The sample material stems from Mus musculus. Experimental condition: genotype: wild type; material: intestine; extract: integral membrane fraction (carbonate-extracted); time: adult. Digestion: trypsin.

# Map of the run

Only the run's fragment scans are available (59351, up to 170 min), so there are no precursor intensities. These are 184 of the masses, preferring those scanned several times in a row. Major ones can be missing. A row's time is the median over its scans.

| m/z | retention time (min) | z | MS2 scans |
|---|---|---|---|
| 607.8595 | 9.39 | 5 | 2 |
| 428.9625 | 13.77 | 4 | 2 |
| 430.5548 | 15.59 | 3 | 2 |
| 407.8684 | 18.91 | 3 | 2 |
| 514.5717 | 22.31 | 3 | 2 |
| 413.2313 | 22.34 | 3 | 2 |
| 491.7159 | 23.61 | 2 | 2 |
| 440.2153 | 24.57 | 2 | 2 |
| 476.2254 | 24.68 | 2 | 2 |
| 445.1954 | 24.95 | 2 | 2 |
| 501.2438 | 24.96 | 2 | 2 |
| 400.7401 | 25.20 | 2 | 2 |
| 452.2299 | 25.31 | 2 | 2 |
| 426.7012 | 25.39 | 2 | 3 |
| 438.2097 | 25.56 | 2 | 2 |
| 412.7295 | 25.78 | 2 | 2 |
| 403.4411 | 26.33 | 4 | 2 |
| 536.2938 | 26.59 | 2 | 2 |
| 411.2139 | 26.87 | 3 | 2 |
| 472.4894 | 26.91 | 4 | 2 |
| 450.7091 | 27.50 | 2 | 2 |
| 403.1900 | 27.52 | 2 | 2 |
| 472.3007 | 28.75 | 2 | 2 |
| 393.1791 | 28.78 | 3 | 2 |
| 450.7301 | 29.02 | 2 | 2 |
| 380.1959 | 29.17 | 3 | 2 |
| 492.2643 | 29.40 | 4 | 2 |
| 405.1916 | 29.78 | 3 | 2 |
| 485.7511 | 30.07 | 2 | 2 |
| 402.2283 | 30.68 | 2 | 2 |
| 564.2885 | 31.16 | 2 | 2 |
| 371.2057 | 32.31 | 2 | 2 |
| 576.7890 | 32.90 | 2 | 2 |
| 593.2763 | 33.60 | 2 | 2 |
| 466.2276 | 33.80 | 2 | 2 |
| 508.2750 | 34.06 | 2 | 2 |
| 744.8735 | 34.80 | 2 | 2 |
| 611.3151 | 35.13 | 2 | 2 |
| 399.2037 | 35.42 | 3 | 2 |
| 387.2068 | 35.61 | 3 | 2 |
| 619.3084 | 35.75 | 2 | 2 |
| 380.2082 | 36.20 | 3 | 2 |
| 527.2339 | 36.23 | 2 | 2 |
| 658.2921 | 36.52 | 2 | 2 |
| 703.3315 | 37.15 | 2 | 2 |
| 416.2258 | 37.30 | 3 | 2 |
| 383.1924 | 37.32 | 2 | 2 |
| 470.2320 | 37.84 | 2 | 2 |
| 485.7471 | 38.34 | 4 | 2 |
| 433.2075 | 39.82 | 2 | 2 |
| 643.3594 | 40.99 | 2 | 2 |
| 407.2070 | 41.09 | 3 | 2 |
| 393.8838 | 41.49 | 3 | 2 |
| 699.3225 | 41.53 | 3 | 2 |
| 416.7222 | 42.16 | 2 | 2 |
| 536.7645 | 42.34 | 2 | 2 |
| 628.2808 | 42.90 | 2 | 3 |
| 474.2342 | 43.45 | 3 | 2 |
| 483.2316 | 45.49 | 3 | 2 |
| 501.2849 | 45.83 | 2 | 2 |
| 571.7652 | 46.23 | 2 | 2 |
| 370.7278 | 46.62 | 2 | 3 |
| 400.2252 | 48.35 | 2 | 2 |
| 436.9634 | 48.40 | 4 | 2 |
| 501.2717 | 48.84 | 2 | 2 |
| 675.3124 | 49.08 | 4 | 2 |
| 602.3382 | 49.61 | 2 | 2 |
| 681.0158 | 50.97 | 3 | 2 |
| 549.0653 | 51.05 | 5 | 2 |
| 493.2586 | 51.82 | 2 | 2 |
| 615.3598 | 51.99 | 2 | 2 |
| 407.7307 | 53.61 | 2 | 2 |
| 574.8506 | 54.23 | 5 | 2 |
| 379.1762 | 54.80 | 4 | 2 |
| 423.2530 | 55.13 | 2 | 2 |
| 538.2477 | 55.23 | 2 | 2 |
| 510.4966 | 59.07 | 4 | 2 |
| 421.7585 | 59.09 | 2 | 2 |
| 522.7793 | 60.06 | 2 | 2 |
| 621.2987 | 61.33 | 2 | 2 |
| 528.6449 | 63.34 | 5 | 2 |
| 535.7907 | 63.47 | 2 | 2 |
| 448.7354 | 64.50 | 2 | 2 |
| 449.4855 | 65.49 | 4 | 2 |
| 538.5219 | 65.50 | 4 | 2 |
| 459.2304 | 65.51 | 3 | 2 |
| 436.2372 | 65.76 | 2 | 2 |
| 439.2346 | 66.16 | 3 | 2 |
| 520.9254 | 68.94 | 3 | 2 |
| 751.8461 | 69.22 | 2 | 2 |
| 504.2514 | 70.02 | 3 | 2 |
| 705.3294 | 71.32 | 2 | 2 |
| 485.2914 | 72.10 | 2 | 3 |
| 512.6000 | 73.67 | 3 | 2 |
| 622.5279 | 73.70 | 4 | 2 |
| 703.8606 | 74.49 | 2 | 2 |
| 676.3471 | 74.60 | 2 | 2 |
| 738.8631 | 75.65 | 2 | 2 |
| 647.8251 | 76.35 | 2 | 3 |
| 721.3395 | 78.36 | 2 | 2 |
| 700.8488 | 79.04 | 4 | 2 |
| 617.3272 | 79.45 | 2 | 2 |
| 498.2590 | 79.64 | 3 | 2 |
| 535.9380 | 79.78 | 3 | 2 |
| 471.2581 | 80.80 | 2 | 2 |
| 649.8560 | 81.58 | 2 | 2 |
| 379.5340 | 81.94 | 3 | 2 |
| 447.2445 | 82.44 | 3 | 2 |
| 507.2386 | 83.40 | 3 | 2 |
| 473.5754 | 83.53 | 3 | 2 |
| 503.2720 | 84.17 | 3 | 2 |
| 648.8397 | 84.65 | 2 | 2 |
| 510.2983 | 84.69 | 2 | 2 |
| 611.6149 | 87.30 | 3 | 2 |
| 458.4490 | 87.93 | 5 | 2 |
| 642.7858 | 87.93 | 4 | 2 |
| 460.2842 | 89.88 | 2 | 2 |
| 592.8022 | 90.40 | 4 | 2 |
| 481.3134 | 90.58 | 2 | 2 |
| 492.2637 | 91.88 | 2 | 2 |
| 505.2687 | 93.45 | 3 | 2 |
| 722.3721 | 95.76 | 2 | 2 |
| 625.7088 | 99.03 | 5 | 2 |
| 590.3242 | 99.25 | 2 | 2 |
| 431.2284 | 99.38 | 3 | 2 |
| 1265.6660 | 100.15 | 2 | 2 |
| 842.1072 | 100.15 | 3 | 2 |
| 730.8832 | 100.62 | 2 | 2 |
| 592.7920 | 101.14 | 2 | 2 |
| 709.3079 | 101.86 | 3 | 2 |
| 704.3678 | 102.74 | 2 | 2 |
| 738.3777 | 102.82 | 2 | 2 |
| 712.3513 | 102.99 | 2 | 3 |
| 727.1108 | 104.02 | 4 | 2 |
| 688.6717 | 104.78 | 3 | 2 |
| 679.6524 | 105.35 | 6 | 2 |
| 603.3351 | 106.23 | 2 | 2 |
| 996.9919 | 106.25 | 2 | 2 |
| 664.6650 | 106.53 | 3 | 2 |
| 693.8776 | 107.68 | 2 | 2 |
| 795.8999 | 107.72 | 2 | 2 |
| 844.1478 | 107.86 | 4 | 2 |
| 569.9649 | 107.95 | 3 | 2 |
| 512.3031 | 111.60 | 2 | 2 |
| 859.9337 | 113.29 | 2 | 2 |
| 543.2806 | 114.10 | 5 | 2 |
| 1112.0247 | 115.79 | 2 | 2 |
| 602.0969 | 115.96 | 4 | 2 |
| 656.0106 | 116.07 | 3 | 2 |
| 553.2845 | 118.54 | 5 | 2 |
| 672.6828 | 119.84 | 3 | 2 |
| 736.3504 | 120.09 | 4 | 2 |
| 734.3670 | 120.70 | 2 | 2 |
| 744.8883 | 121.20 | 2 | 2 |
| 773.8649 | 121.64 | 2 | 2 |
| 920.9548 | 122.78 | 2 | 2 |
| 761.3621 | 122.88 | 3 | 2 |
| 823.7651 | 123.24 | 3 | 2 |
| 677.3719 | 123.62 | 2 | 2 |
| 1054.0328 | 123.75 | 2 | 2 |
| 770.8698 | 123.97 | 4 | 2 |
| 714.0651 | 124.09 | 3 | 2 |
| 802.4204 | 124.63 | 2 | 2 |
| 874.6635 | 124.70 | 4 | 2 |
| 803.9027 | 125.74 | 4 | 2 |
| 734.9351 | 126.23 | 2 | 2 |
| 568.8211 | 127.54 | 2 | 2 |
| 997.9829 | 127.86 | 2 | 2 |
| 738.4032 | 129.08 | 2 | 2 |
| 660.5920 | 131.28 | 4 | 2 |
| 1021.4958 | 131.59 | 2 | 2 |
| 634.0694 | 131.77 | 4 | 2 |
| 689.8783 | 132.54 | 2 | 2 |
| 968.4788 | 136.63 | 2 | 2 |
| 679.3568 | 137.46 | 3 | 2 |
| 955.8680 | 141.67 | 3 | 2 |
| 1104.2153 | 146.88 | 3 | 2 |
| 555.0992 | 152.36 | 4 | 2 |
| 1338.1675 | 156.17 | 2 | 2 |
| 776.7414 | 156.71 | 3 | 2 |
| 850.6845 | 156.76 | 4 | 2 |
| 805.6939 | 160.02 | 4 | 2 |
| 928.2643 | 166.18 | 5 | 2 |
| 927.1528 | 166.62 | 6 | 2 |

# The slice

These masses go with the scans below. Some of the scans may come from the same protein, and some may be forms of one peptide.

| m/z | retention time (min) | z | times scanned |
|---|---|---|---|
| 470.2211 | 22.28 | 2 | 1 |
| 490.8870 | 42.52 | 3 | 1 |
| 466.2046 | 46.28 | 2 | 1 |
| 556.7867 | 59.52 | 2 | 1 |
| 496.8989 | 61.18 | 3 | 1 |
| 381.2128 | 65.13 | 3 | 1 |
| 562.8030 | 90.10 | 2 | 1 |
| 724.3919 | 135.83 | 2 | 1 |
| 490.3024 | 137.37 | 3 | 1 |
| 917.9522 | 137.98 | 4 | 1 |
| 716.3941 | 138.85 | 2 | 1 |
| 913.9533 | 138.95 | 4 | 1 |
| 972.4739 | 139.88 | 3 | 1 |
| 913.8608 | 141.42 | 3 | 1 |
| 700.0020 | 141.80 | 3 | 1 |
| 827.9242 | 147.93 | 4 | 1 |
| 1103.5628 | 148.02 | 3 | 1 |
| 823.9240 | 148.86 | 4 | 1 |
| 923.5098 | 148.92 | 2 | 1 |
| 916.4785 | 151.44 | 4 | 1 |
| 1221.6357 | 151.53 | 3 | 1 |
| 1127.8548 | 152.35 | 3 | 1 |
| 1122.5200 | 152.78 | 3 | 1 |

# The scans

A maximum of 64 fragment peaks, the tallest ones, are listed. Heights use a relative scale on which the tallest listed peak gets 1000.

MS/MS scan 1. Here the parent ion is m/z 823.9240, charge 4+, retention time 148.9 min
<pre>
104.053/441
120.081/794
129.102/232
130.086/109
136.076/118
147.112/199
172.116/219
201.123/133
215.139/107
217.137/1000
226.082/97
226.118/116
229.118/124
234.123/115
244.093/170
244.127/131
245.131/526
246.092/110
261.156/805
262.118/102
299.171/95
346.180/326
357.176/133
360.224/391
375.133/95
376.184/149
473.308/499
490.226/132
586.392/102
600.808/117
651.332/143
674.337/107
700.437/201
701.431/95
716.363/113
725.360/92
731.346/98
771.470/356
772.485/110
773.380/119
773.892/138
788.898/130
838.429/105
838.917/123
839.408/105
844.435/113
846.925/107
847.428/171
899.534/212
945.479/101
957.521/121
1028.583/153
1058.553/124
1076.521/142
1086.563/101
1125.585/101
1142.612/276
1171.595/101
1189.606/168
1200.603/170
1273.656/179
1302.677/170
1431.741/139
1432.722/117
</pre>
Matched peaks:
- 147.112: y1 +K
- 261.156: y2 +N
- 360.224: y3 +V
- 473.308: y4 +L
- 586.392: y5 +I
- 700.437: y6 +N
- 771.470: y7 +A
- 899.534: y8 +Q
- 1028.583: y9 +E
- 1142.612: y10 +N
- 1273.656: y11 +M
- 245.131: b2 +ML
- 346.180: b3 +T
- 1076.521: b9
- 1189.606: b10 +I
- 1302.677: b11 +L
- 1431.741: b12 +E
- 716.363: b12(2+)
- 846.925: b14(2+) +NF
- 129.102: y1-H2O
- 130.086: y1-NH3
- 244.127: y2-NH3
- 1125.585: y10-NH3
- 1171.595: b10-H2O
- 217.137: a2
- 201.123: int LD-CO
- 215.139: int LT
- 226.082: int EN-H2O
- 229.118: int LD
- 234.123: int NF-CO
- 244.093: int EN
- 246.092: int MN
- 262.118: int NF
- 299.171: int ANI
- 357.176: int LEN
- 375.133: int MNE
- 376.184: int FLD
- 490.226: int NFLD
- 731.346: int PTFHFT
- 104.053: imm(M)
- 120.081: imm(F)
- 847.428: b14(2+) 13C
Candidates:
  MLTPTFHFTILENFLDVMNEQANILVNK (secure)
Source protein: Cytochrome P450 4V2 (Cyp4v2, Q9DBW0)

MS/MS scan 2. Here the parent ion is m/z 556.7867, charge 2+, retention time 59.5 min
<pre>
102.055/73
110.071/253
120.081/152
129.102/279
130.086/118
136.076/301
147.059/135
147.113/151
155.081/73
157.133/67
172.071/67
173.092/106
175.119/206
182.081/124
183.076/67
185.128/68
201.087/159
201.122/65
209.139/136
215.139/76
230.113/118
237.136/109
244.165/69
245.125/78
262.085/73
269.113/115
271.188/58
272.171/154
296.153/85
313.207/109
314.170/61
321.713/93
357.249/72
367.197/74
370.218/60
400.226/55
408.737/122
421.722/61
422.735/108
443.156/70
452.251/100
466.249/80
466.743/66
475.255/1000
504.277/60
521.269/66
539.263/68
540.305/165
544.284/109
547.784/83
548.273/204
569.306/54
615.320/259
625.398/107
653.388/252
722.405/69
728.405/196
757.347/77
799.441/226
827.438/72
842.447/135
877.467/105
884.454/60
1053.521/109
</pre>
Matched peaks:
- 182.081: y1 +Y
- 269.113: y2 +S
- 443.156: y3 +C[Propionamide]
- 313.207: b2 +RR
- 422.735: b6(2+)
- 466.249: b7(2+) +S
- 540.305: b4-NH3
- 653.388: b5-NH3
- 827.438: b6-NH3
- 547.784: precursor-H2O(2+)
- 548.273: precursor-NH3(2+)
- 120.081: imm(F)
- 136.076: imm(Y)
Candidates:
  RRPFIC[Propionamide]SY (probable)
Source protein: Bone marrow proteoglycan (Prg2, Q61878)

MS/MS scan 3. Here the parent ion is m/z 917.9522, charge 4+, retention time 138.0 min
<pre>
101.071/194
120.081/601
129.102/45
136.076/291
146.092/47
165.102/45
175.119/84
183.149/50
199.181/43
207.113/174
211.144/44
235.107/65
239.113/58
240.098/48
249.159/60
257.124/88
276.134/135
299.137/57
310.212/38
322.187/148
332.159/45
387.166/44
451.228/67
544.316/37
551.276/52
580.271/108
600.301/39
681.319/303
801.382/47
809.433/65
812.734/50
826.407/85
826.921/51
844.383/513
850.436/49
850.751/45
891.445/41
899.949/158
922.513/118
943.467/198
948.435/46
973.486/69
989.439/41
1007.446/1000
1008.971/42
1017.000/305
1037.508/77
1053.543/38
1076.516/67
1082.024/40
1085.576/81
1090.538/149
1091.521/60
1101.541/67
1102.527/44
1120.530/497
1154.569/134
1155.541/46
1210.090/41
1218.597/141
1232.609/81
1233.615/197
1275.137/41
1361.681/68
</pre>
Matched peaks:
- 175.119: y1 +R
- 322.187: y2 +F
- 451.228: y3 +E
- 580.271: y4 +E
- 681.319: y5 +T
- 844.383: y6 +Y
- 1007.446: y7 +Y
- 1120.530: y8 +I
- 1233.615: y9 +L
- 1361.681: y10 +Q
- 235.107: b2 +AY
- 332.159: b3 +P
- 544.316: b5 +LV
- 809.433: b8 +GHA
- 922.513: b9 +L
- 1085.576: b10 +Y
- 1232.609: b11 +M[Oxidation]
- 943.467: b17(2+)
- 1017.000: b18(2+) +F
- 1090.538: b19(2+) +F
- 1154.569: b20(2+) +Q
- 1218.597: b21(2+) +Q
- 812.734: b21(3+)
- 1275.137: b22(2+) +L
- 989.439: y7-H2O
- 1102.527: y8-H2O
- 1082.024: b19-NH3(2+)
- 1210.090: b21-NH3(2+)
- 207.113: a2
- 183.149: int PL-CO
- 211.144: int PL
- 257.124: int QQ
- 276.134: int FQ
- 310.212: int PLV
- 101.071: imm(Q)
- 120.081: imm(F)
- 136.076: imm(Y)
Candidates:
  AYPLVGHALYM[Oxidation]KPNNAEFFQQLIYYTEEFR (secure)
Source protein: Cytochrome P450 4V2 (Cyp4v2, Q9DBW0)

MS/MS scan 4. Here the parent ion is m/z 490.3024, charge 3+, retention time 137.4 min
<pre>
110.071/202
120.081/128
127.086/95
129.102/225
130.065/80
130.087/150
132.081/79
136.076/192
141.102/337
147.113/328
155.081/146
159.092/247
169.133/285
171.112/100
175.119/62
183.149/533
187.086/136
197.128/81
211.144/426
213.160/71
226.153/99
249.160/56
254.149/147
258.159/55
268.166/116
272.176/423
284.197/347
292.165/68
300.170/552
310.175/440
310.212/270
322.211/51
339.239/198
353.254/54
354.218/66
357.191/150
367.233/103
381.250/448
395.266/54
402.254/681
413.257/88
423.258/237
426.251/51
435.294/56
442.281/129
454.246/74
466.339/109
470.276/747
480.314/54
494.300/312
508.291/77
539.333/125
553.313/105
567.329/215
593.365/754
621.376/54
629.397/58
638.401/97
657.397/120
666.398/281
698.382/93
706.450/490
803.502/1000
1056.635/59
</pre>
Matched peaks:
- 147.113: y1 +K
- 310.175: y2 +Y
- 423.258: y3 +L
- 494.300: y4 +A
- 593.365: y5 +V
- 706.450: y6 +L
- 803.502: y7 +P
- 402.254: y7(2+)
- 1056.635: y10 +GPV
- 300.170: b2 +LW
- 413.257: b3 +I
- 470.276: b4 +G
- 567.329: b5 +P
- 666.398: b6 +V
- 129.102: y1-H2O
- 130.087: y1-NH3
- 292.165: y2-H2O
- 272.176: a2
- 442.281: a4
- 539.333: a5
- 638.401: a6
- 127.086: int GP-CO
- 155.081: int GP
- 169.133: int PV-CO
- 171.112: int IG
- 183.149: int PL-CO
- 197.128: int PV
- 211.144: int PL
- 213.160: int LV
- 254.149: int GPV
- 268.166: int IGP
- 284.197: int LVA
- 310.212: int VPL
- 357.191: int WIG
- 367.233: int IGPV
- 381.250: int PLVA
- 454.246: int WIGP
- 657.397: int PLVALY
- 136.076: imm(Y)
- 159.092: imm(W)
Candidates:
  LWIGPVPLVALYK (secure)
Source protein: Cytochrome P450 4V2 (Cyp4v2, Q9DBW0)

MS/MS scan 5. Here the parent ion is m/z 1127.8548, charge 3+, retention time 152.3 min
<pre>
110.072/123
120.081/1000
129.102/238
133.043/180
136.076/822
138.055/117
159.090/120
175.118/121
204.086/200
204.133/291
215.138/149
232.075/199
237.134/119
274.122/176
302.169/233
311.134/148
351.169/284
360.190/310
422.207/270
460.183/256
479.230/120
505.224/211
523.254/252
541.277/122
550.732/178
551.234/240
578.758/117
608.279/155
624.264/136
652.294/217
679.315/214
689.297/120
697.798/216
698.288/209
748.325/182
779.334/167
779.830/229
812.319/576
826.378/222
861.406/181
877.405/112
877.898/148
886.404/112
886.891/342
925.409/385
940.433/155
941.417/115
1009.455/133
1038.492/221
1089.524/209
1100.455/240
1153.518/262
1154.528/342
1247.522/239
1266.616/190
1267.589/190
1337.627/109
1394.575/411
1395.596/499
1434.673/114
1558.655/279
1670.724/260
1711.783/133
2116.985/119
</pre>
Matched peaks:
- 204.133: y2 +GK
- 351.169: y3 +M[Oxidation]
- 422.207: y4 +A
- 523.254: y5 +T
- 652.294: y6 +E
- 812.319: y7 +C[Carbamidomethyl]
- 925.409: y8 +I
- 1038.492: y9 +I
- 1153.518: y10 +D
- 1266.616: y11 +L
- 1337.627: y12 +A
- 1711.783: y15 +TLC[Carbamidomethyl]
- 237.134: b2 +HV
- 479.230: b4 +NQ
- 608.279: b5 +E
- 679.315: b6 +A
- 826.378: b7 +F
- 940.433: b8 +N
- 1100.455: b9 +C[Carbamidomethyl]
- 550.732: b9(2+)
- 1247.522: b10 +F
- 624.264: b10(2+)
- 1394.575: b11 +F
- 697.798: b11(2+)
- 779.334: b12(2+) +Y
- 1670.724: b13 +I
- 886.404: b14(2+) +T
- 129.102: y1-H2O
- 748.325: y7-CH4SO
- 861.406: y8-CH4SO
- 1089.524: y10-CH4SO
- 2116.985: y18-H2O
- 689.297: b11-NH3(2+)
- 877.405: b14-H2O(2+)
- 877.898: b14-NH3(2+)
- 215.138: int IT
- 232.075: int C[Carbamidomethyl]A
- 274.122: int LC[Carbamidomethyl]
- 460.183: int C[Carbamidomethyl]ALD
- 110.072: imm(H)
- 120.081: imm(F)
- 133.043: imm(C(cam))
- 136.076: imm(Y)
- 551.234: b9(2+) 13C
- 779.830: b12(2+) 13C
- 1154.528: y10 13C
Candidates:
  HVNQEAFNC[Carbamidomethyl]FFYITLC[Carbamidomethyl]ALDIIC[Carbamidomethyl]ETAM[Oxidation]GK (secure)
Source protein: Cytochrome P450 4V2 (Cyp4v2, Q9DBW0)

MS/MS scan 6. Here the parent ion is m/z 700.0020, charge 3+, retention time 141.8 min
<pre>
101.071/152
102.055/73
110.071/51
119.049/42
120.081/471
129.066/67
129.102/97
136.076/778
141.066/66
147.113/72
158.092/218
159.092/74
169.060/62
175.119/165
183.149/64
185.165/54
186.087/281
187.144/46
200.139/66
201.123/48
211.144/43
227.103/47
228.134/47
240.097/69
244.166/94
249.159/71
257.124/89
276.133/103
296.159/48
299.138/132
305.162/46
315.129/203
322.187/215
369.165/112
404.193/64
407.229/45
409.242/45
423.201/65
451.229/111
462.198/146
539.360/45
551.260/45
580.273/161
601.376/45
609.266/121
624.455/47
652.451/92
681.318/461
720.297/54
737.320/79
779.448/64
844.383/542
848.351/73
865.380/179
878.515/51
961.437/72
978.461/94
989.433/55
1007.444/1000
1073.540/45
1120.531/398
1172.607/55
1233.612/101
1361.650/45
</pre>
Against scan 3, the neutral mass is about 1570.80 Da lighter. Recurring here: that scan's y2, y3, y4, y5, y6, y7, y8 and y9.
Matched peaks:
- 175.119: y1 +R
- 322.187: y2 +F
- 451.229: y3 +E
- 580.273: y4 +E
- 681.318: y5 +T
- 844.383: y6 +Y
- 1007.444: y7 +Y
- 1120.531: y8 +I
- 1233.612: y9 +L
- 186.087: b2 +NA
- 315.129: b3 +E
- 462.198: b4 +F
- 609.266: b5 +F
- 737.320: b6 +Q
- 865.380: b7 +Q
- 978.461: b8 +L
- 305.162: y2-NH3
- 989.433: y7-H2O
- 169.060: b2-NH3
- 720.297: b6-NH3
- 848.351: b7-NH3
- 961.437: b8-NH3
- 1073.540: b9-H2O
- 158.092: a2
- 257.124: int QQ
- 276.133: int FQ
- 404.193: int FQQ
- 423.201: int FFQ
- 551.260: int FFQQ
- 101.071: imm(Q)
- 102.055: imm(E)
- 120.081: imm(F)
- 136.076: imm(Y)
Candidates:
  NAEFFQQLIYYTEEFR (secure)
Source protein: Cytochrome P450 4V2 (Cyp4v2, Q9DBW0)

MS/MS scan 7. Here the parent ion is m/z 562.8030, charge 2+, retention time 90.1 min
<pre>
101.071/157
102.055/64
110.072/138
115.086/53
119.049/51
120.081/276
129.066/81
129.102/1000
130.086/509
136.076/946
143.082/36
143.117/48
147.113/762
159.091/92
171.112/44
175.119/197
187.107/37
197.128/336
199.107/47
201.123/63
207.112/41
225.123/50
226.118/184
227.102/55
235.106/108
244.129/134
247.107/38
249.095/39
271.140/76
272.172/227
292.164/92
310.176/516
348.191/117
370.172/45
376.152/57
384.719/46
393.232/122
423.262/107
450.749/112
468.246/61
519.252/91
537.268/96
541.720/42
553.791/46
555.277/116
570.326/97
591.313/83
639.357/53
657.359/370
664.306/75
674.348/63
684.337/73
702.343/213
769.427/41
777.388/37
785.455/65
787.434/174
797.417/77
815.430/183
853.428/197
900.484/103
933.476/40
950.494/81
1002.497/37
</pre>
Matched peaks:
- 147.113: y1 +K
- 310.176: y2 +Y
- 423.262: y3 +L
- 570.326: y4 +F
- 657.359: y5 +S
- 785.455: y6 +K
- 393.232: y6(2+)
- 900.484: y7 +D
- 450.749: y7(2+)
- 225.123: b2 +[Gln->pyro-Glu]-QI
- 468.246: b4 +DK
- 555.277: b5 +S
- 702.343: b6 +F
- 815.430: b7 +L
- 129.102: y1-H2O
- 130.086: y1-NH3
- 292.164: y2-H2O
- 639.357: y5-H2O
- 384.719: y6-NH3(2+)
- 207.112: b2-H2O
- 537.268: b5-H2O
- 684.337: b6-H2O
- 797.417: b7-H2O
- 197.128: a2
- 674.348: a6
- 787.434: a7
- 553.791: precursor-H2O(2+)
- 235.106: int SF
- 244.129: int DK
- 348.191: int SFL
- 101.071: imm(Q)
- 120.081: imm(F)
- 136.076: imm(Y)
Candidates:
  [Gln->pyro-Glu]-QIDKSFLYK (secure)
Source protein: Cytochrome P450 4V2 (Cyp4v2, Q9DBW0)

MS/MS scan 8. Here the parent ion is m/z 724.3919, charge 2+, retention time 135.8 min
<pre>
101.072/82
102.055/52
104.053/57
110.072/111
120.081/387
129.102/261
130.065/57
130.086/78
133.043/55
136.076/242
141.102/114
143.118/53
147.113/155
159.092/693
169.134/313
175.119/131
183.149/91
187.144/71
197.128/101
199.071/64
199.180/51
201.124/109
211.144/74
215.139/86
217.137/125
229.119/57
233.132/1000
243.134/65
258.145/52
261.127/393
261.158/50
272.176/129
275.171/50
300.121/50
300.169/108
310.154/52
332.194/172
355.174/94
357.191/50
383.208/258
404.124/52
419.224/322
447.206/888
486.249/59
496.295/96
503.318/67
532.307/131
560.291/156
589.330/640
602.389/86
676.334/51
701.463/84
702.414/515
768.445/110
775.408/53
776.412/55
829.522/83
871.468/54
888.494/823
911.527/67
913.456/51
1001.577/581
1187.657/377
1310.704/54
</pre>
Matched peaks:
- 147.113: y1 +K
- 275.171: y2 +Q
- 332.194: y3 +G
- 419.224: y4 +S
- 532.307: y5 +L
- 589.330: y6 +G
- 702.414: y7 +L
- 888.494: y8 +W
- 1001.577: y9 +L
- 1187.657: y10 +W
- 261.127: b2 +M[Oxidation]L
- 447.206: b3 +W
- 560.291: b4 +L
- 129.102: y1-H2O
- 130.086: y1-NH3
- 258.145: y2-NH3
- 871.468: y8-NH3
- 197.128: b2-CH4SO
- 383.208: b3-CH4SO
- 496.295: b4-CH4SO
- 233.132: a2
- 201.124: int LS
- 272.176: int LW-CO
- 300.169: int LW
- 357.191: int WLG
- 486.249: int WLW
- 101.072: imm(Q)
- 104.053: imm(M)
- 159.092: imm(W)
Candidates:
  M[Oxidation]LWLWLGLSGQK (secure)
Source protein: Cytochrome P450 4V2 (Cyp4v2, Q9DBW0)

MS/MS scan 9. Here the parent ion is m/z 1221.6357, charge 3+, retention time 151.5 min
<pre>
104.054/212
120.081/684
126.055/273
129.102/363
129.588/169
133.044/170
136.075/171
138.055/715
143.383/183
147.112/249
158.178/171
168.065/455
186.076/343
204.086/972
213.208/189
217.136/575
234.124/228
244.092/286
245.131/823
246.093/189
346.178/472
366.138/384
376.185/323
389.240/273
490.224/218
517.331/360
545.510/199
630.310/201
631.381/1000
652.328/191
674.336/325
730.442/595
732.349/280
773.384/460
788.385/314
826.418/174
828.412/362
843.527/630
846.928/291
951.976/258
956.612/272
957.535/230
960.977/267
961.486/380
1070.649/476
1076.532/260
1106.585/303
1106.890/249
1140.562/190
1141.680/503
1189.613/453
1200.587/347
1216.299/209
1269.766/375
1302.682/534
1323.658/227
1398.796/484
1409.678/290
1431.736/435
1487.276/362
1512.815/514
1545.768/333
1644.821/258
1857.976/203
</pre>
Relative to scan 1, this peptide measures about 370.22 Da heavier. The peaks in common include scan 1's b2, b3, b9, b10, b11, b12, b14(2+) and y1. Moved by the same mass: that scan's y2 to 631.381 (y5 here), y3 to 730.442 (y6 here), y4 to 843.527 (y7 here), y5 to 956.612 (y8 here), y6 to 1070.649 (y9 here).
Matched peaks:
- 147.112: y1 +K
- 389.240: y3 +LE
- 517.331: y4 +K
- 631.381: y5 +N
- 730.442: y6 +V
- 843.527: y7 +L
- 956.612: y8 +I
- 1070.649: y9 +N
- 1141.680: y10 +A
- 1269.766: y11 +Q
- 1398.796: y12 +E
- 1512.815: y13 +N
- 1857.976: y16 +DVM
- 245.131: b2 +ML
- 346.178: b3 +T
- 828.412: b7
- 1076.532: b9 +FT
- 1189.613: b10 +I
- 1302.682: b11 +L
- 1431.736: b12 +E
- 1545.768: b13 +N
- 773.384: b13(2+)
- 846.928: b14(2+) +F
- 960.977: b16(2+) +LD
- 129.102: y1-H2O
- 951.976: b16-H2O(2+)
- 217.136: a2
- 244.092: int EN
- 376.185: int FLD
- 490.224: int NFLD
- 104.054: imm(M)
- 120.081: imm(F)
- 961.486: b16(2+) 13C
Candidates:
  MLTPTFHFTILENFLDVMNEQANILVNKLEK (secure)
Source protein: Cytochrome P450 4V2 (Cyp4v2, Q9DBW0)

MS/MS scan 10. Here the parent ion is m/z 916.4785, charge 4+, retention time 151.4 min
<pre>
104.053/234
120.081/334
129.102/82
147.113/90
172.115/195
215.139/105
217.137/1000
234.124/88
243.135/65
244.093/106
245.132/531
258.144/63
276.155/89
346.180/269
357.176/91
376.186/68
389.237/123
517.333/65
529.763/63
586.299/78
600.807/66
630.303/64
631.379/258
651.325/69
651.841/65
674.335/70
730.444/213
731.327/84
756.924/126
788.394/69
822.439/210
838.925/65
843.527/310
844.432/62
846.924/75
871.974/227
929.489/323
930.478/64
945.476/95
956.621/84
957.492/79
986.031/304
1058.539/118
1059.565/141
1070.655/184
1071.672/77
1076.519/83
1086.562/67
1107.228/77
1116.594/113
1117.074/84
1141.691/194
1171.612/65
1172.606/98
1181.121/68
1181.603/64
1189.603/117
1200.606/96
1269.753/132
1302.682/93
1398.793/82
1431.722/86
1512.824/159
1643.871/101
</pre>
The same neutral mass as scan 9, at another charge and at about the same time. The peaks in common include scan 9's y6, y7, y8, y9, y10, y11, y12 and y13.
Matched peaks:
- 147.113: y1 +K
- 276.155: y2 +E
- 389.237: y3 +L
- 517.333: y4 +K
- 631.379: y5 +N
- 730.444: y6 +V
- 843.527: y7 +L
- 956.621: y8 +I
- 1070.655: y9 +N
- 1141.691: y10 +A
- 1269.753: y11 +Q
- 1398.793: y12 +E
- 1512.824: y13 +N
- 756.924: y13(2+)
- 1643.871: y14 +M
- 822.439: y14(2+)
- 871.974: y15(2+) +V
- 929.489: y16(2+) +D
- 986.031: y17(2+) +L
- 1059.565: y18(2+) +F
- 1116.594: y19(2+) +N
- 1181.121: y20(2+) +E
- 245.132: b2 +ML
- 346.180: b3 +T
- 1076.519: b9
- 1189.603: b10 +I
- 1302.682: b11 +L
- 651.841: b11(2+)
- 1431.722: b12 +E
- 846.924: b14(2+) +NF
- 129.102: y1-H2O
- 258.144: y2-H2O
- 1172.606: y20-NH3(2+)
- 529.763: b9-H2O(2+)
- 586.299: b10-H2O(2+)
- 217.137: a2
- 215.139: int LT
- 243.135: int LE
- 244.093: int EN
- 357.176: int LEN
- 376.186: int FLD
- 630.303: int PTFHF
- 104.053: imm(M)
- 120.081: imm(F)
Candidates:
  MLTPTFHFTILENFLDVMNEQANILVNKLEK (secure)
Source protein: Cytochrome P450 4V2 (Cyp4v2, Q9DBW0)

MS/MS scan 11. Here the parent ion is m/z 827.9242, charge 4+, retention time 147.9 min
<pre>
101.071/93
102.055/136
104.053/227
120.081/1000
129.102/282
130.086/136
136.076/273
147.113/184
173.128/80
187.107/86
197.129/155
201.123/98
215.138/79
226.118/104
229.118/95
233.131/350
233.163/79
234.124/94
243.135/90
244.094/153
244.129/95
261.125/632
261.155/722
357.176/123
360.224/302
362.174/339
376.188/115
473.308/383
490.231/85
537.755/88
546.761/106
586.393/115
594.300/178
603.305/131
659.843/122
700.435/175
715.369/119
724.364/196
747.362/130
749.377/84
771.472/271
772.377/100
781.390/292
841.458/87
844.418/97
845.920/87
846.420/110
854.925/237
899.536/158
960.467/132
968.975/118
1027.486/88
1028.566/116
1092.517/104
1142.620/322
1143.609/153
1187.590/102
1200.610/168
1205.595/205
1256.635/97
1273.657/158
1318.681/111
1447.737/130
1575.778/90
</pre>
Against scan 1, the neutral mass is about 16.00 Da heavier. The peaks in common include scan 1's y4, y5, y6, y7, y8, y9, y10 and y11. Shifted by that mass: that scan's b2 to 261.125, b3 to 362.174, b9 to 1092.517, b10 to 1205.595, b11 to 1318.681.
Matched peaks:
- 147.113: y1 +K
- 261.155: y2 +N
- 360.224: y3 +V
- 473.308: y4 +L
- 586.393: y5 +I
- 700.435: y6 +N
- 771.472: y7 +A
- 899.536: y8 +Q
- 1028.566: y9 +E
- 1142.620: y10 +N
- 1273.657: y11 +M
- 261.125: b2 +M[Oxidation]L
- 362.174: b3 +T
- 1092.517: b9
- 546.761: b9(2+)
- 1205.595: b10 +I
- 603.305: b10(2+)
- 1318.681: b11 +L
- 659.843: b11(2+)
- 1447.737: b12 +E
- 724.364: b12(2+)
- 781.390: b13(2+) +N
- 854.925: b14(2+) +F
- 968.975: b16(2+) +LD
- 129.102: y1-H2O
- 130.086: y1-NH3
- 244.129: y2-NH3
- 1256.635: y11-NH3
- 197.129: b2-CH4SO
- 537.755: b9-H2O(2+)
- 1187.590: b10-H2O
- 594.300: b10-H2O(2+)
- 715.369: b12-H2O(2+)
- 772.377: b13-H2O(2+)
- 845.920: b14-H2O(2+)
- 846.420: b14-NH3(2+)
- 960.467: b16-NH3(2+)
- 233.131: a2
- 201.123: int LD-CO
- 215.138: int LT
- 229.118: int LD
- 243.135: int LE
- 244.094: int EN
- 357.176: int LEN
- 376.188: int FLD
- 490.231: int NFLD
- 101.071: imm(Q)
- 102.055: imm(E)
- 104.053: imm(M)
- 120.081: imm(F)
Candidates:
  M[Oxidation]LTPTFHFTILENFLDVMNEQANILVNK (secure)
Source protein: Cytochrome P450 4V2 (Cyp4v2, Q9DBW0)

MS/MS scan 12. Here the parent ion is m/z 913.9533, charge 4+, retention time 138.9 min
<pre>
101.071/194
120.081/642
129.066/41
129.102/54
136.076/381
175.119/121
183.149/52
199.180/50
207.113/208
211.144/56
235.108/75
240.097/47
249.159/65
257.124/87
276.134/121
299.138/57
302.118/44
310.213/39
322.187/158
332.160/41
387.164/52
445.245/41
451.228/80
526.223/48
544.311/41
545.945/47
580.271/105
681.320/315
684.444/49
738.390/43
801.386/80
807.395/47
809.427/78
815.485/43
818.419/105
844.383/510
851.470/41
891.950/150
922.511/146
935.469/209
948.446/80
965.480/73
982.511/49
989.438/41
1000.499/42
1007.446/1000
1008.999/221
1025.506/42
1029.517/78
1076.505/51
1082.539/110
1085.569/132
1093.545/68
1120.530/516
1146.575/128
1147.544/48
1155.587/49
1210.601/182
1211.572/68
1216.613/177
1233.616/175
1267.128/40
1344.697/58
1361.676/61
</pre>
Relative to scan 3, the neutral mass is about 16.00 Da lighter. The peaks in common include scan 3's y3, y4, y5, y6, y7, y8, y9 and y10. Moved by the same mass, divided by the ion's charge: scan 3's b11 to 1216.613, b17(2+) to 935.469, b18(2+) to 1008.999, b19(2+) to 1082.539, b20(2+) to 1146.575.
Matched peaks:
- 175.119: y1 +R
- 322.187: y2 +F
- 451.228: y3 +E
- 580.271: y4 +E
- 681.320: y5 +T
- 844.383: y6 +Y
- 1007.446: y7 +Y
- 1120.530: y8 +I
- 1233.616: y9 +L
- 1361.676: y10 +Q
- 235.108: b2 +AY
- 332.160: b3 +P
- 445.245: b4 +L
- 544.311: b5 +V
- 738.390: b7 +GH
- 809.427: b8 +A
- 922.511: b9 +L
- 1085.569: b10 +Y
- 1216.613: b11 +M
- 1344.697: b12 +K
- 935.469: b17(2+)
- 1008.999: b18(2+) +F
- 1082.539: b19(2+) +F
- 1146.575: b20(2+) +Q
- 1210.601: b21(2+) +Q
- 807.395: b21(3+)
- 1267.128: b22(2+) +L
- 989.438: y7-H2O
- 948.446: y14-NH3(2+)
- 1000.499: b18-NH3(2+)
- 207.113: a2
- 183.149: int PL-CO
- 211.144: int PL
- 257.124: int QQ
- 276.134: int FQ
- 310.213: int PLV
- 526.223: int PNNAE
- 101.071: imm(Q)
- 120.081: imm(F)
- 136.076: imm(Y)
Candidates:
  AYPLVGHALYMKPNNAEFFQQLIYYTEEFR (secure)
Source protein: Cytochrome P450 4V2 (Cyp4v2, Q9DBW0)

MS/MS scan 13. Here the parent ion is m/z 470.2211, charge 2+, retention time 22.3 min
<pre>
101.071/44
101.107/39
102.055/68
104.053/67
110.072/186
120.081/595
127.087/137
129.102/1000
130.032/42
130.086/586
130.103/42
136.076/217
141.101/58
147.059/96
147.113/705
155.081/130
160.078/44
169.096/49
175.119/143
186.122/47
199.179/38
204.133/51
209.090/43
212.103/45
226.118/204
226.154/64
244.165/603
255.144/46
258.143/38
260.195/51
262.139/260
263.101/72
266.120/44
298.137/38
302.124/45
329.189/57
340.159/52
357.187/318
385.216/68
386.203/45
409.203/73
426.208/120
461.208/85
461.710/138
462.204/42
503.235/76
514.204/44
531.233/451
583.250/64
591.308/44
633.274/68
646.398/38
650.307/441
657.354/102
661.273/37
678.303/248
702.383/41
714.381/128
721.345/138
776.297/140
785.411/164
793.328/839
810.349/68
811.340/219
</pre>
Matched peaks:
- 147.113: y1 +K
- 262.139: y2 +D
- 409.203: y3 +F
- 583.250: y4 +C[Propionamide]
- 357.187: b3 +RAE
- 531.233: b4 +C[Propionamide]
- 266.120: b4(2+)
- 678.303: b5 +F
- 793.328: b6 +D
- 129.102: y1-H2O
- 130.086: y1-NH3
- 340.159: b3-NH3
- 514.204: b4-NH3
- 661.273: b5-NH3
- 776.297: b6-NH3
- 329.189: a3
- 503.235: a4
- 650.307: a5
- 461.710: precursor-NH3(2+)
- 263.101: int FD
- 101.107: imm(K)
- 102.055: imm(E)
- 120.081: imm(F)
Candidates:
  RAEC[Propionamide]FDK (probable)
Source protein: Bone marrow proteoglycan (Prg2, Q61878)

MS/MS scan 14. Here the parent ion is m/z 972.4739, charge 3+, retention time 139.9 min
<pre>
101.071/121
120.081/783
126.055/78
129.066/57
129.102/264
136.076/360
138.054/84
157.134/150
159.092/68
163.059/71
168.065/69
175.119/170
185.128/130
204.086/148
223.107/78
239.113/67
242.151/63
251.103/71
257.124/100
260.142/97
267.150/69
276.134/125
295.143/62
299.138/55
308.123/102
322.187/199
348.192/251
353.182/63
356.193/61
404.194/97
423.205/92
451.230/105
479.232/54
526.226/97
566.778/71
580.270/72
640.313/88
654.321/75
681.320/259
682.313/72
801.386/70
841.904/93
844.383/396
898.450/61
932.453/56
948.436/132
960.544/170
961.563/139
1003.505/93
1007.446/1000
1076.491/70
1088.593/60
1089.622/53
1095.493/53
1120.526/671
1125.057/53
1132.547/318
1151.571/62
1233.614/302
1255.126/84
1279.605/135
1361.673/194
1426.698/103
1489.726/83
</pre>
Relative to scan 12, this peptide measures about 737.38 Da lighter. The peaks in common include that scan's y3, y4, y5, y6, y7, y8, y9 and y10. Moved by the same mass, divided by the ion's charge: scan 12's b9 to 185.128 (b2 here), b10 to 348.192 (b3 here), b11 to 479.232 (b4 here), b17(2+) to 566.778 (b10(2+) here), b18(2+) to 640.313 (b11(2+) here).
Matched peaks:
- 175.119: y1 +R
- 322.187: y2 +F
- 451.230: y3 +E
- 580.270: y4 +E
- 681.320: y5 +T
- 844.383: y6 +Y
- 1007.446: y7 +Y
- 1120.526: y8 +I
- 1233.614: y9 +L
- 1361.673: y10 +Q
- 1489.726: y11 +Q
- 185.128: b2 +AL
- 348.192: b3 +Y
- 479.232: b4 +M
- 1003.505: b9
- 1132.547: b10 +E
- 566.778: b10(2+)
- 1279.605: b11 +F
- 640.313: b11(2+)
- 841.904: b14(2+) +FQQ
- 898.450: b15(2+) +L
- 948.436: y14-NH3(2+)
- 157.134: a2
- 242.151: int QL
- 257.124: int QQ
- 260.142: int MK
- 267.150: int FF-CO
- 276.134: int FQ
- 295.143: int FF
- 404.194: int FQQ
- 423.205: int YMK
- 526.226: int PNNAE
- 101.071: imm(Q)
- 120.081: imm(F)
- 136.076: imm(Y)
Candidates:
  ALYMKPNNAEFFQQLIYYTEEFR (secure)
Source protein: Cytochrome P450 4V2 (Cyp4v2, Q9DBW0)

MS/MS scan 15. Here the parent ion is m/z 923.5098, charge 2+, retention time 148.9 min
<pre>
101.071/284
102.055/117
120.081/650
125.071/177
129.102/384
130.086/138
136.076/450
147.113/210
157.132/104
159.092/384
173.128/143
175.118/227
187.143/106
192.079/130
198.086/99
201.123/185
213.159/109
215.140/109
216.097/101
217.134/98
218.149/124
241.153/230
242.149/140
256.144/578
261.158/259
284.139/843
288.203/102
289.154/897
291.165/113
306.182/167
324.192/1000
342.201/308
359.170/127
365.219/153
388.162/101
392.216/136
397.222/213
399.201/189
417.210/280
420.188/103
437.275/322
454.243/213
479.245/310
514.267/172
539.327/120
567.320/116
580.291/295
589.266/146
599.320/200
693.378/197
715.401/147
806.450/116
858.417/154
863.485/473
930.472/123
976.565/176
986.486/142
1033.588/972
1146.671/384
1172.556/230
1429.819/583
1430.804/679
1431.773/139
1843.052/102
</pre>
Matched peaks:
- 147.113: y1 +K
- 291.165: y3 +GS
- 392.216: y4 +T
- 479.245: y5 +S
- 580.291: y6 +T
- 693.378: y7 +L
- 806.450: y8 +L
- 863.485: y9 +G
- 976.565: y10 +L
- 1033.588: y11 +G
- 1146.671: y12 +L
- 1429.819: y14 +PW
- 715.401: y14(2+)
- 289.154: b2 +[Formyl]-FL
- 417.210: b3 +Q
- 514.267: b4 +P
- 129.102: y1-H2O
- 130.086: y1-NH3
- 399.201: b3-H2O
- 261.158: a2
- 187.143: int LT-CO
- 215.140: int LT
- 242.149: int LQ
- 256.144: int PW-CO
- 284.139: int PW
- 397.222: int PWL
- 454.243: int PWLG
- 101.071: imm(Q)
- 120.081: imm(F)
- 159.092: imm(W)
Candidates:
  [Formyl]-FLQPWLGLGLLTSTGSK (favoured)
Source protein: Cytochrome P450 4V2 (Cyp4v2, Q9DBW0), if the peptide is right

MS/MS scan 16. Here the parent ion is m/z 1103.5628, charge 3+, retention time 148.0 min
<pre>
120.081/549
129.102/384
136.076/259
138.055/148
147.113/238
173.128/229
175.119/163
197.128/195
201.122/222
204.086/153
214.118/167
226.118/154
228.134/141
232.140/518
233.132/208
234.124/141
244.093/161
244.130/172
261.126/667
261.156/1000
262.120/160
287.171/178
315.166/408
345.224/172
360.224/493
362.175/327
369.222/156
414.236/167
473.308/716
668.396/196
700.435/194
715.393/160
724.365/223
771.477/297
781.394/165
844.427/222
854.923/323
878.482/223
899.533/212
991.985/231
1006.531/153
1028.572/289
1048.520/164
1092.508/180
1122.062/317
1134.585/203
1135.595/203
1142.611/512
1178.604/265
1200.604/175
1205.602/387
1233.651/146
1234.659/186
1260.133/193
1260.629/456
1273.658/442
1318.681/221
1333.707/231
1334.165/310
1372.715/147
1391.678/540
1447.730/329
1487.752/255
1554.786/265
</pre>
Same neutral mass as scan 11, in a different charge state and at about the same time. The peaks in common include scan 11's y3, y4, y6, y7, y8, y9, y10 and y11.
Matched peaks:
- 147.113: y1 +K
- 261.156: y2 +N
- 360.224: y3 +V
- 473.308: y4 +L
- 700.435: y6 +NI
- 771.477: y7 +A
- 899.533: y8 +Q
- 1028.572: y9 +E
- 1142.611: y10 +N
- 1273.658: y11 +M
- 1372.715: y12 +V
- 1487.752: y13 +D
- 261.126: b2 +M[Oxidation]L
- 362.175: b3 +T
- 1092.508: b9
- 1205.602: b10 +I
- 1318.681: b11 +L
- 1447.730: b12 +E
- 724.365: b12(2+)
- 781.394: b13(2+) +N
- 854.923: b14(2+) +F
- 129.102: y1-H2O
- 244.130: y2-NH3
- 197.128: b2-CH4SO
- 233.132: a2
- 214.118: int VN
- 228.134: int NI
- 234.124: int NF-CO
- 244.093: int EN
- 262.120: int NF
- 120.081: imm(F)
Candidates:
  M[Oxidation]LTPTFHFTILENFLDVMNEQANILVNK (secure)
Source protein: Cytochrome P450 4V2 (Cyp4v2, Q9DBW0)

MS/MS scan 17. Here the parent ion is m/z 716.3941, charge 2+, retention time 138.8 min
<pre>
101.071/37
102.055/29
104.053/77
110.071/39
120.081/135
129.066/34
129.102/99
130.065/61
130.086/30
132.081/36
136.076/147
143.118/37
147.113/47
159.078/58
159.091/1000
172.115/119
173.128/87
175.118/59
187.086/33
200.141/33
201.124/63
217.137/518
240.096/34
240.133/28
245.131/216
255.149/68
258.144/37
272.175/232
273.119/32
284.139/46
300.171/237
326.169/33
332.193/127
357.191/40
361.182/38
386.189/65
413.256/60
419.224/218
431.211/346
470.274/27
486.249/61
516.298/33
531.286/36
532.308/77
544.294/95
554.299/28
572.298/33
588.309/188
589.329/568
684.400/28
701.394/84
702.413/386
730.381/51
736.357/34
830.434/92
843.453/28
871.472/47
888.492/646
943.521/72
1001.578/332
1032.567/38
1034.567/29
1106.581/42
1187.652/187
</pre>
Relative to scan 8, this peptide measures about 16.00 Da lighter. Recurring here: that scan's y3, y4, y5, y6, y7, y8, y9 and y10. Moved by the same mass: scan 8's b2 to 245.131, b3 to 431.211, b4 to 544.294.
Matched peaks:
- 147.113: y1 +K
- 332.193: y3 +GQ
- 419.224: y4 +S
- 532.308: y5 +L
- 589.329: y6 +G
- 702.413: y7 +L
- 888.492: y8 +W
- 1001.578: y9 +L
- 1187.652: y10 +W
- 245.131: b2 +ML
- 431.211: b3 +W
- 544.294: b4 +L
- 843.453: b6 +WL
- 129.102: y1-H2O
- 130.086: y1-NH3
- 258.144: y2-NH3
- 572.298: y6-NH3
- 684.400: y7-H2O
- 871.472: y8-NH3
- 217.137: a2
- 516.298: a4
- 173.128: int LS-CO
- 201.124: int LS
- 272.175: int LW-CO
- 273.119: int SGQ
- 300.171: int LW
- 357.191: int WLG
- 413.256: int LWL
- 470.274: int LWLG
- 486.249: int WLW
- 101.071: imm(Q)
- 104.053: imm(M)
- 159.091: imm(W)
Candidates:
  MLWLWLGLSGQK (secure)
Source protein: Cytochrome P450 4V2 (Cyp4v2, Q9DBW0)

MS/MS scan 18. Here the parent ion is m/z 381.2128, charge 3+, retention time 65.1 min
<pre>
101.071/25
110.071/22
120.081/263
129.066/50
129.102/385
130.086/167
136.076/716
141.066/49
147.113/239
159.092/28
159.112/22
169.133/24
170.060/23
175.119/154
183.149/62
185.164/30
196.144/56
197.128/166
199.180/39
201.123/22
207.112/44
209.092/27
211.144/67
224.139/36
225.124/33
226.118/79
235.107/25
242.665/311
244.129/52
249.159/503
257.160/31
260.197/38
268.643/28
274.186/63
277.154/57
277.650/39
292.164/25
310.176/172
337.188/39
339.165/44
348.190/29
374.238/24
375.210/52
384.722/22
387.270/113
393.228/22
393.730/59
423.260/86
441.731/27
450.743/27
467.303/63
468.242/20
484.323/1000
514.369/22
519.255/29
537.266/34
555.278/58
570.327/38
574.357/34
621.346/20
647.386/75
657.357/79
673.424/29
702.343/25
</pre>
Against scan 7, the neutral mass is about 17.03 Da heavier. Shared peaks include that scan's y1, y2, y3, y4, y5, y6(2+) and y7(2+).
Matched peaks:
- 147.113: y1 +K
- 310.176: y2 +Y
- 423.260: y3 +L
- 570.327: y4 +F
- 657.357: y5 +S
- 393.228: y6(2+) +K
- 450.743: y7(2+) +D
- 129.102: y1-H2O
- 130.086: y1-NH3
- 292.164: y2-H2O
- 277.154: y4-NH3(2+)
- 384.722: y6-NH3(2+)
- 224.139: b2-H2O
- 225.124: b2-NH3
- 339.165: b3-H2O
- 468.242: b4-NH3
- 555.278: b5-NH3
- 277.650: b5-H2O(2+)
- 702.343: b6-NH3
- 101.071: a1
- 375.210: precursor-H2O(3+)
- 348.190: int SFL
- 120.081: imm(F)
- 136.076: imm(Y)
Candidates:
  QIDKSFLYK (secure)
Source protein: Cytochrome P450 4V2 (Cyp4v2, Q9DBW0)

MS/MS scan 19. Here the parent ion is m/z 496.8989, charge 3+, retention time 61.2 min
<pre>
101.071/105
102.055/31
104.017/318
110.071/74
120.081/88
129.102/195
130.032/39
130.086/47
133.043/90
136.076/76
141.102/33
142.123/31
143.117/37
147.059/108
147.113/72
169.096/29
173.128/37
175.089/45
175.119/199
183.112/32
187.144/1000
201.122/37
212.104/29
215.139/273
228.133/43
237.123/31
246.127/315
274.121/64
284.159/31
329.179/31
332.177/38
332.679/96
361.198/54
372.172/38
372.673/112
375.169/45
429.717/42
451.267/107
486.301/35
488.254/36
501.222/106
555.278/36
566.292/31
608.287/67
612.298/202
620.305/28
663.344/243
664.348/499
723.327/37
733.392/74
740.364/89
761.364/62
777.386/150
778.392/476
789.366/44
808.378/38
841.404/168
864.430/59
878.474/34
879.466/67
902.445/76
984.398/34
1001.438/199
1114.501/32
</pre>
Matched peaks:
- 175.119: y1 +R
- 361.198: y2 +W
- 555.278: y4 +GH
- 612.298: y5 +G
- 740.364: y6 +Q
- 841.404: y7 +T
- 1001.438: y8 +C[Carbamidomethyl]
- 501.222: y8(2+)
- 608.287: y10(2+) +TL
- 274.121: b2 +C[Propionamide]V
- 375.169: b3 +T
- 488.254: b4 +L
- 723.327: y6-NH3
- 984.398: y8-NH3
- 147.059: a1
- 246.127: a2
- 101.071: imm(Q)
- 110.071: imm(H)
- 133.043: imm(C(cam))
Candidates:
  C[Propionamide]VTLC[Carbamidomethyl]TQGGHWR (favoured)
Source protein: Bone marrow proteoglycan (Prg2, Q61878), if the peptide is right

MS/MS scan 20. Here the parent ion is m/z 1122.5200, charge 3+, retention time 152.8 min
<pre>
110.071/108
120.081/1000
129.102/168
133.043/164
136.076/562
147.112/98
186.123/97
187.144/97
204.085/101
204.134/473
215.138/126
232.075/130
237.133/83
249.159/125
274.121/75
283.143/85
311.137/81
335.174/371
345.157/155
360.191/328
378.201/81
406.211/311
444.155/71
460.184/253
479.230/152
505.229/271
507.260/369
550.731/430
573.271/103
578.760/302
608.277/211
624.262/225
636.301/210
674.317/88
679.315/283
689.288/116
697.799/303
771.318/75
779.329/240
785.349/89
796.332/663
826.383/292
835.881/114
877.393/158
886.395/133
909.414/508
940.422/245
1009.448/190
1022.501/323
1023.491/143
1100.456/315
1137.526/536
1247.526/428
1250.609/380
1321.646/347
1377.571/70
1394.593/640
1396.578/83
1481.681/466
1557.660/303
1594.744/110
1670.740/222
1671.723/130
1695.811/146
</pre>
Against scan 5, the neutral mass is about 16.00 Da lighter. Shared peaks include that scan's b10, b10(2+), b11, b11(2+), b12(2+), b13, b14(2+) and y2. Moved by the same mass: that scan's y3 to 335.174, y4 to 406.211, y5 to 507.260, y6 to 636.301, y7 to 796.332.
Matched peaks:
- 147.112: y1 +K
- 204.134: y2 +G
- 335.174: y3 +M
- 406.211: y4 +A
- 507.260: y5 +T
- 636.301: y6 +E
- 796.332: y7 +C[Carbamidomethyl]
- 909.414: y8 +I
- 1022.501: y9 +I
- 1137.526: y10 +D
- 1250.609: y11 +L
- 1321.646: y12 +A
- 1481.681: y13 +C[Carbamidomethyl]
- 1695.811: y15 +TL
- 237.133: b2 +HV
- 479.230: b4 +NQ
- 608.277: b5 +E
- 679.315: b6 +A
- 826.383: b7 +F
- 940.422: b8 +N
- 1100.456: b9 +C[Carbamidomethyl]
- 550.731: b9(2+)
- 1247.526: b10 +F
- 624.262: b10(2+)
- 1394.593: b11 +F
- 697.799: b11(2+)
- 1557.660: b12 +Y
- 779.329: b12(2+)
- 1670.740: b13 +I
- 835.881: b13(2+)
- 886.395: b14(2+) +T
- 129.102: y1-H2O
- 186.123: y2-H2O
- 1377.571: b11-NH3
- 689.288: b11-NH3(2+)
- 877.393: b14-H2O(2+)
- 187.144: int IT-CO
- 215.138: int IT
- 232.075: int C[Carbamidomethyl]A
- 274.121: int LC[Carbamidomethyl]
- 283.143: int FY-CO
- 311.137: int FY
- 345.157: int LC[Carbamidomethyl]A
- 360.191: int YIT-H2O
- 378.201: int YIT
- 460.184: int C[Carbamidomethyl]ALD
- 110.071: imm(H)
- 120.081: imm(F)
- 133.043: imm(C(cam))
- 136.076: imm(Y)
Candidates:
  HVNQEAFNC[Carbamidomethyl]FFYITLC[Carbamidomethyl]ALDIIC[Carbamidomethyl]ETAMGK (secure)
Source protein: Cytochrome P450 4V2 (Cyp4v2, Q9DBW0)

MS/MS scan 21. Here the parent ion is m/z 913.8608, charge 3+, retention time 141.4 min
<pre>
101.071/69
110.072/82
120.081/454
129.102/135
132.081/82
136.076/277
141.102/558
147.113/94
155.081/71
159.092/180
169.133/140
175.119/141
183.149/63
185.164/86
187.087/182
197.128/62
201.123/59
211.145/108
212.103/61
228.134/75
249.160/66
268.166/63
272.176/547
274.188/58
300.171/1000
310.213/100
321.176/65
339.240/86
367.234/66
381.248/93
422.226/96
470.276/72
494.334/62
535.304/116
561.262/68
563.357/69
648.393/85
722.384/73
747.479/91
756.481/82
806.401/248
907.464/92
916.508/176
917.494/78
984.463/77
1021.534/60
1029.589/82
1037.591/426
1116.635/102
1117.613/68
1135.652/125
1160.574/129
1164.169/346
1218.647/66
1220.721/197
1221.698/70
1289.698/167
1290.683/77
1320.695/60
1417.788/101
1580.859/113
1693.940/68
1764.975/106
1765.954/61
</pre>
Relative to scan 4, this peptide measures about 1270.68 Da heavier. Recurring here: scan 4's b2, b4 and y1. Moved by the same mass, divided by the ion's charge: scan 4's y2 to 1580.859 (y14 here), y3 to 1693.940 (y15 here), y7(2+) to 1037.591 (y19(2+) here).
Matched peaks:
- 147.113: y1 +K
- 321.176: y3 +SS
- 422.226: y4 +T
- 535.304: y5 +L
- 648.393: y6 +I
- 1218.647: y11
- 1289.698: y12 +A
- 1417.788: y13 +K
- 1580.859: y14 +Y
- 1693.940: y15 +L
- 1037.591: y19(2+)
- 1135.652: y21(2+) +PV
- 1164.169: y22(2+) +G
- 1220.721: y23(2+) +I
- 300.171: b2 +LW
- 470.276: b4 +IG
- 1764.975: b16
- 129.102: y1-H2O
- 272.176: a2
- 155.081: int GP
- 169.133: int PV-CO
- 183.149: int PL-CO
- 197.128: int PV
- 211.145: int PL
- 268.166: int IGP
- 310.213: int VPL
- 367.234: int IGPV
- 381.248: int PLVA
- 494.334: int PLVAL
- 136.076: imm(Y)
- 159.092: imm(W)
Candidates:
  LWIGPVPLVALYKAENVEVILTSSK (secure)
Source protein: Cytochrome P450 4V2 (Cyp4v2, Q9DBW0)
Likely also present: IAPNTPQLADLIATGFSIC[Carbamidomethyl]GQIAIVR, charge 3, m/z 913.83; its peaks: y1 175.119, y2 274.188, b7 722.384, y8 916.508, b10 1021.534, y9 1029.589

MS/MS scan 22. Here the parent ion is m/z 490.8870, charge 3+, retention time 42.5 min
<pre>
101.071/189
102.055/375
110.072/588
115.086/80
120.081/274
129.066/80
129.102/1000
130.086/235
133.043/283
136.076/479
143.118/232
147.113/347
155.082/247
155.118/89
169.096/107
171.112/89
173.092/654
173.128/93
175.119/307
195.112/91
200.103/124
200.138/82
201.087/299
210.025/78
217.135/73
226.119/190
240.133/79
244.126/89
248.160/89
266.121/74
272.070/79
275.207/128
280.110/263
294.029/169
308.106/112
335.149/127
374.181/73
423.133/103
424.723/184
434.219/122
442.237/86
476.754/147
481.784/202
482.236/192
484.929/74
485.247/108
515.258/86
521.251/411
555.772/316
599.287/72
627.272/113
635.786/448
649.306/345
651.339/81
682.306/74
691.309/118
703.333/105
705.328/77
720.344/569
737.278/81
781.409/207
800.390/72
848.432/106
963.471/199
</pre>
Matched peaks:
- 175.119: y1 +R
- 335.149: y2 +C[Carbamidomethyl]
- 434.219: y3 +V
- 521.251: y4 +S
- 649.306: y5 +Q
- 720.344: y6 +A
- 848.432: y7 +K
- 424.723: y7(2+)
- 963.471: y8 +D
- 482.236: y8(2+)
- 555.772: y9(2+) +F
- 635.786: y10(2+) +C[Carbamidomethyl]
- 201.087: b2 +AE
- 627.272: y10-NH3(2+)
- 691.309: y11-H2O(2+)
- 173.092: a2
- 423.133: int C[Carbamidomethyl]FD
- 101.071: imm(Q)
- 102.055: imm(E)
- 120.081: imm(F)
- 133.043: imm(C(cam))
Candidates:
  AEC[Carbamidomethyl]FDKAQSVC[Carbamidomethyl]R (secure)
Source protein: Bone marrow proteoglycan (Prg2, Q61878)

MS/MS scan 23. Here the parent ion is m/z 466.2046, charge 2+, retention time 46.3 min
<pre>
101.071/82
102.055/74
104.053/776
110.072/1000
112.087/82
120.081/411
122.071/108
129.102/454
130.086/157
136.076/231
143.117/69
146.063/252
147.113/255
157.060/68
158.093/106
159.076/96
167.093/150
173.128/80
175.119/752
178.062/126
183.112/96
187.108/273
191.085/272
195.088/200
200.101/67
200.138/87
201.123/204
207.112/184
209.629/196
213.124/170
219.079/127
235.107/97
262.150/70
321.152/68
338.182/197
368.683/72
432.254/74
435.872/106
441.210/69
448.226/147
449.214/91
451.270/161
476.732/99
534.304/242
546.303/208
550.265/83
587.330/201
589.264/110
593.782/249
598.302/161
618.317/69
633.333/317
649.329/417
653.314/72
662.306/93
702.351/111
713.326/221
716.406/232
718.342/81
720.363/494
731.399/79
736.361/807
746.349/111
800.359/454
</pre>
Matched peaks:
- 175.119: y1 +R
- 338.182: y2 +Y
- 451.270: y3 +I
- 598.302: y4 +M[Oxidation]
- 713.326: y5 +D
- 800.359: y6 +S
- 219.079: b2 +MS
- 158.093: y1-NH3
- 321.152: y2-NH3
- 534.304: y4-CH4SO
- 649.329: y5-CH4SO
- 736.361: y6-CH4SO
- 191.085: a2
- 104.053: imm(M)
- 112.087: imm(R-NH3)
- 136.076: imm(Y)
Candidates:
  MSDM[Oxidation]IYR (secure)
Source protein: Cytochrome P450 4V2 (Cyp4v2, Q9DBW0)

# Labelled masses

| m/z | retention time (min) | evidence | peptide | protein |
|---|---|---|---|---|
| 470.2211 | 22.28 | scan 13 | RAEC[Propionamide]FDK | Prg2 |
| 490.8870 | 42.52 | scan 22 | AEC[Carbamidomethyl]FDKAQSVC[Carbamidomethyl]R | Prg2 |
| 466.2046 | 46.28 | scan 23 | MSDM[Oxidation]IYR | Cyp4v2 |
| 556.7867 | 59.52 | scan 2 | RRPFIC[Propionamide]SY | Prg2 |
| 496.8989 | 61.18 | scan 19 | C[Propionamide]VTLC[Carbamidomethyl]TQGGHWR (uncertain) | Prg2, if the peptide is right |
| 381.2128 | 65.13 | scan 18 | QIDKSFLYK | Cyp4v2 |
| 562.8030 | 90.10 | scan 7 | [Gln->pyro-Glu]-QIDKSFLYK | Cyp4v2 |
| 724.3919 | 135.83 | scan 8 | M[Oxidation]LWLWLGLSGQK | Cyp4v2 |
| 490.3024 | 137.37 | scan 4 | LWIGPVPLVALYK | Cyp4v2 |
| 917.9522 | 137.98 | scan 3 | AYPLVGHALYM[Oxidation]KPNNAEFFQQLIYYTEEFR | Cyp4v2 |
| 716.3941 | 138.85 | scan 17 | MLWLWLGLSGQK | Cyp4v2 |
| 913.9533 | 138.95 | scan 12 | AYPLVGHALYMKPNNAEFFQQLIYYTEEFR | Cyp4v2 |
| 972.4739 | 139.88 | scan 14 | ALYMKPNNAEFFQQLIYYTEEFR | Cyp4v2 |
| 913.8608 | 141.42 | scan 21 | LWIGPVPLVALYKAENVEVILTSSK | Cyp4v2 |
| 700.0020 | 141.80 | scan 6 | NAEFFQQLIYYTEEFR | Cyp4v2 |
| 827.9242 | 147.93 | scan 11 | M[Oxidation]LTPTFHFTILENFLDVMNEQANILVNK | Cyp4v2 |
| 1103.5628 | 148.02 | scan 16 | M[Oxidation]LTPTFHFTILENFLDVMNEQANILVNK | Cyp4v2 |
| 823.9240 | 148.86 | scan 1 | MLTPTFHFTILENFLDVMNEQANILVNK | Cyp4v2 |
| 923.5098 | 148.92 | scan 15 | [Formyl]-FLQPWLGLGLLTSTGSK (uncertain) | Cyp4v2, if the peptide is right |
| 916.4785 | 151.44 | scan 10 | MLTPTFHFTILENFLDVMNEQANILVNKLEK | Cyp4v2 |
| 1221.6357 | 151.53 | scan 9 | MLTPTFHFTILENFLDVMNEQANILVNKLEK | Cyp4v2 |
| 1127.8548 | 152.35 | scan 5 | HVNQEAFNC[Carbamidomethyl]FFYITLC[Carbamidomethyl]ALDIIC[Carbamidomethyl]ETAM[Oxidation]GK | Cyp4v2 |
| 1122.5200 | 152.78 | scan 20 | HVNQEAFNC[Carbamidomethyl]FFYITLC[Carbamidomethyl]ALDIIC[Carbamidomethyl]ETAMGK | Cyp4v2 |

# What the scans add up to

- Scans 1, 3, 4, 5, 6, 7, 8, 9, 10, 11, 12, 14, 16, 17, 18, 20, 21 and 23: 11 peptides of Cytochrome P450 4V2 (Cyp4v2, Q9DBW0). These scans cover residues 1-12, 56-85, 92-125, 149-207 and 226-232 of its 525 residues. Scan 15 may belong here too.
- Scans 2, 13 and 22: 3 peptides of Bone marrow proteoglycan (Prg2, Q61878). These scans cover residues 115-127 and 216-223 of its 223 residues. Scan 19 may belong here too.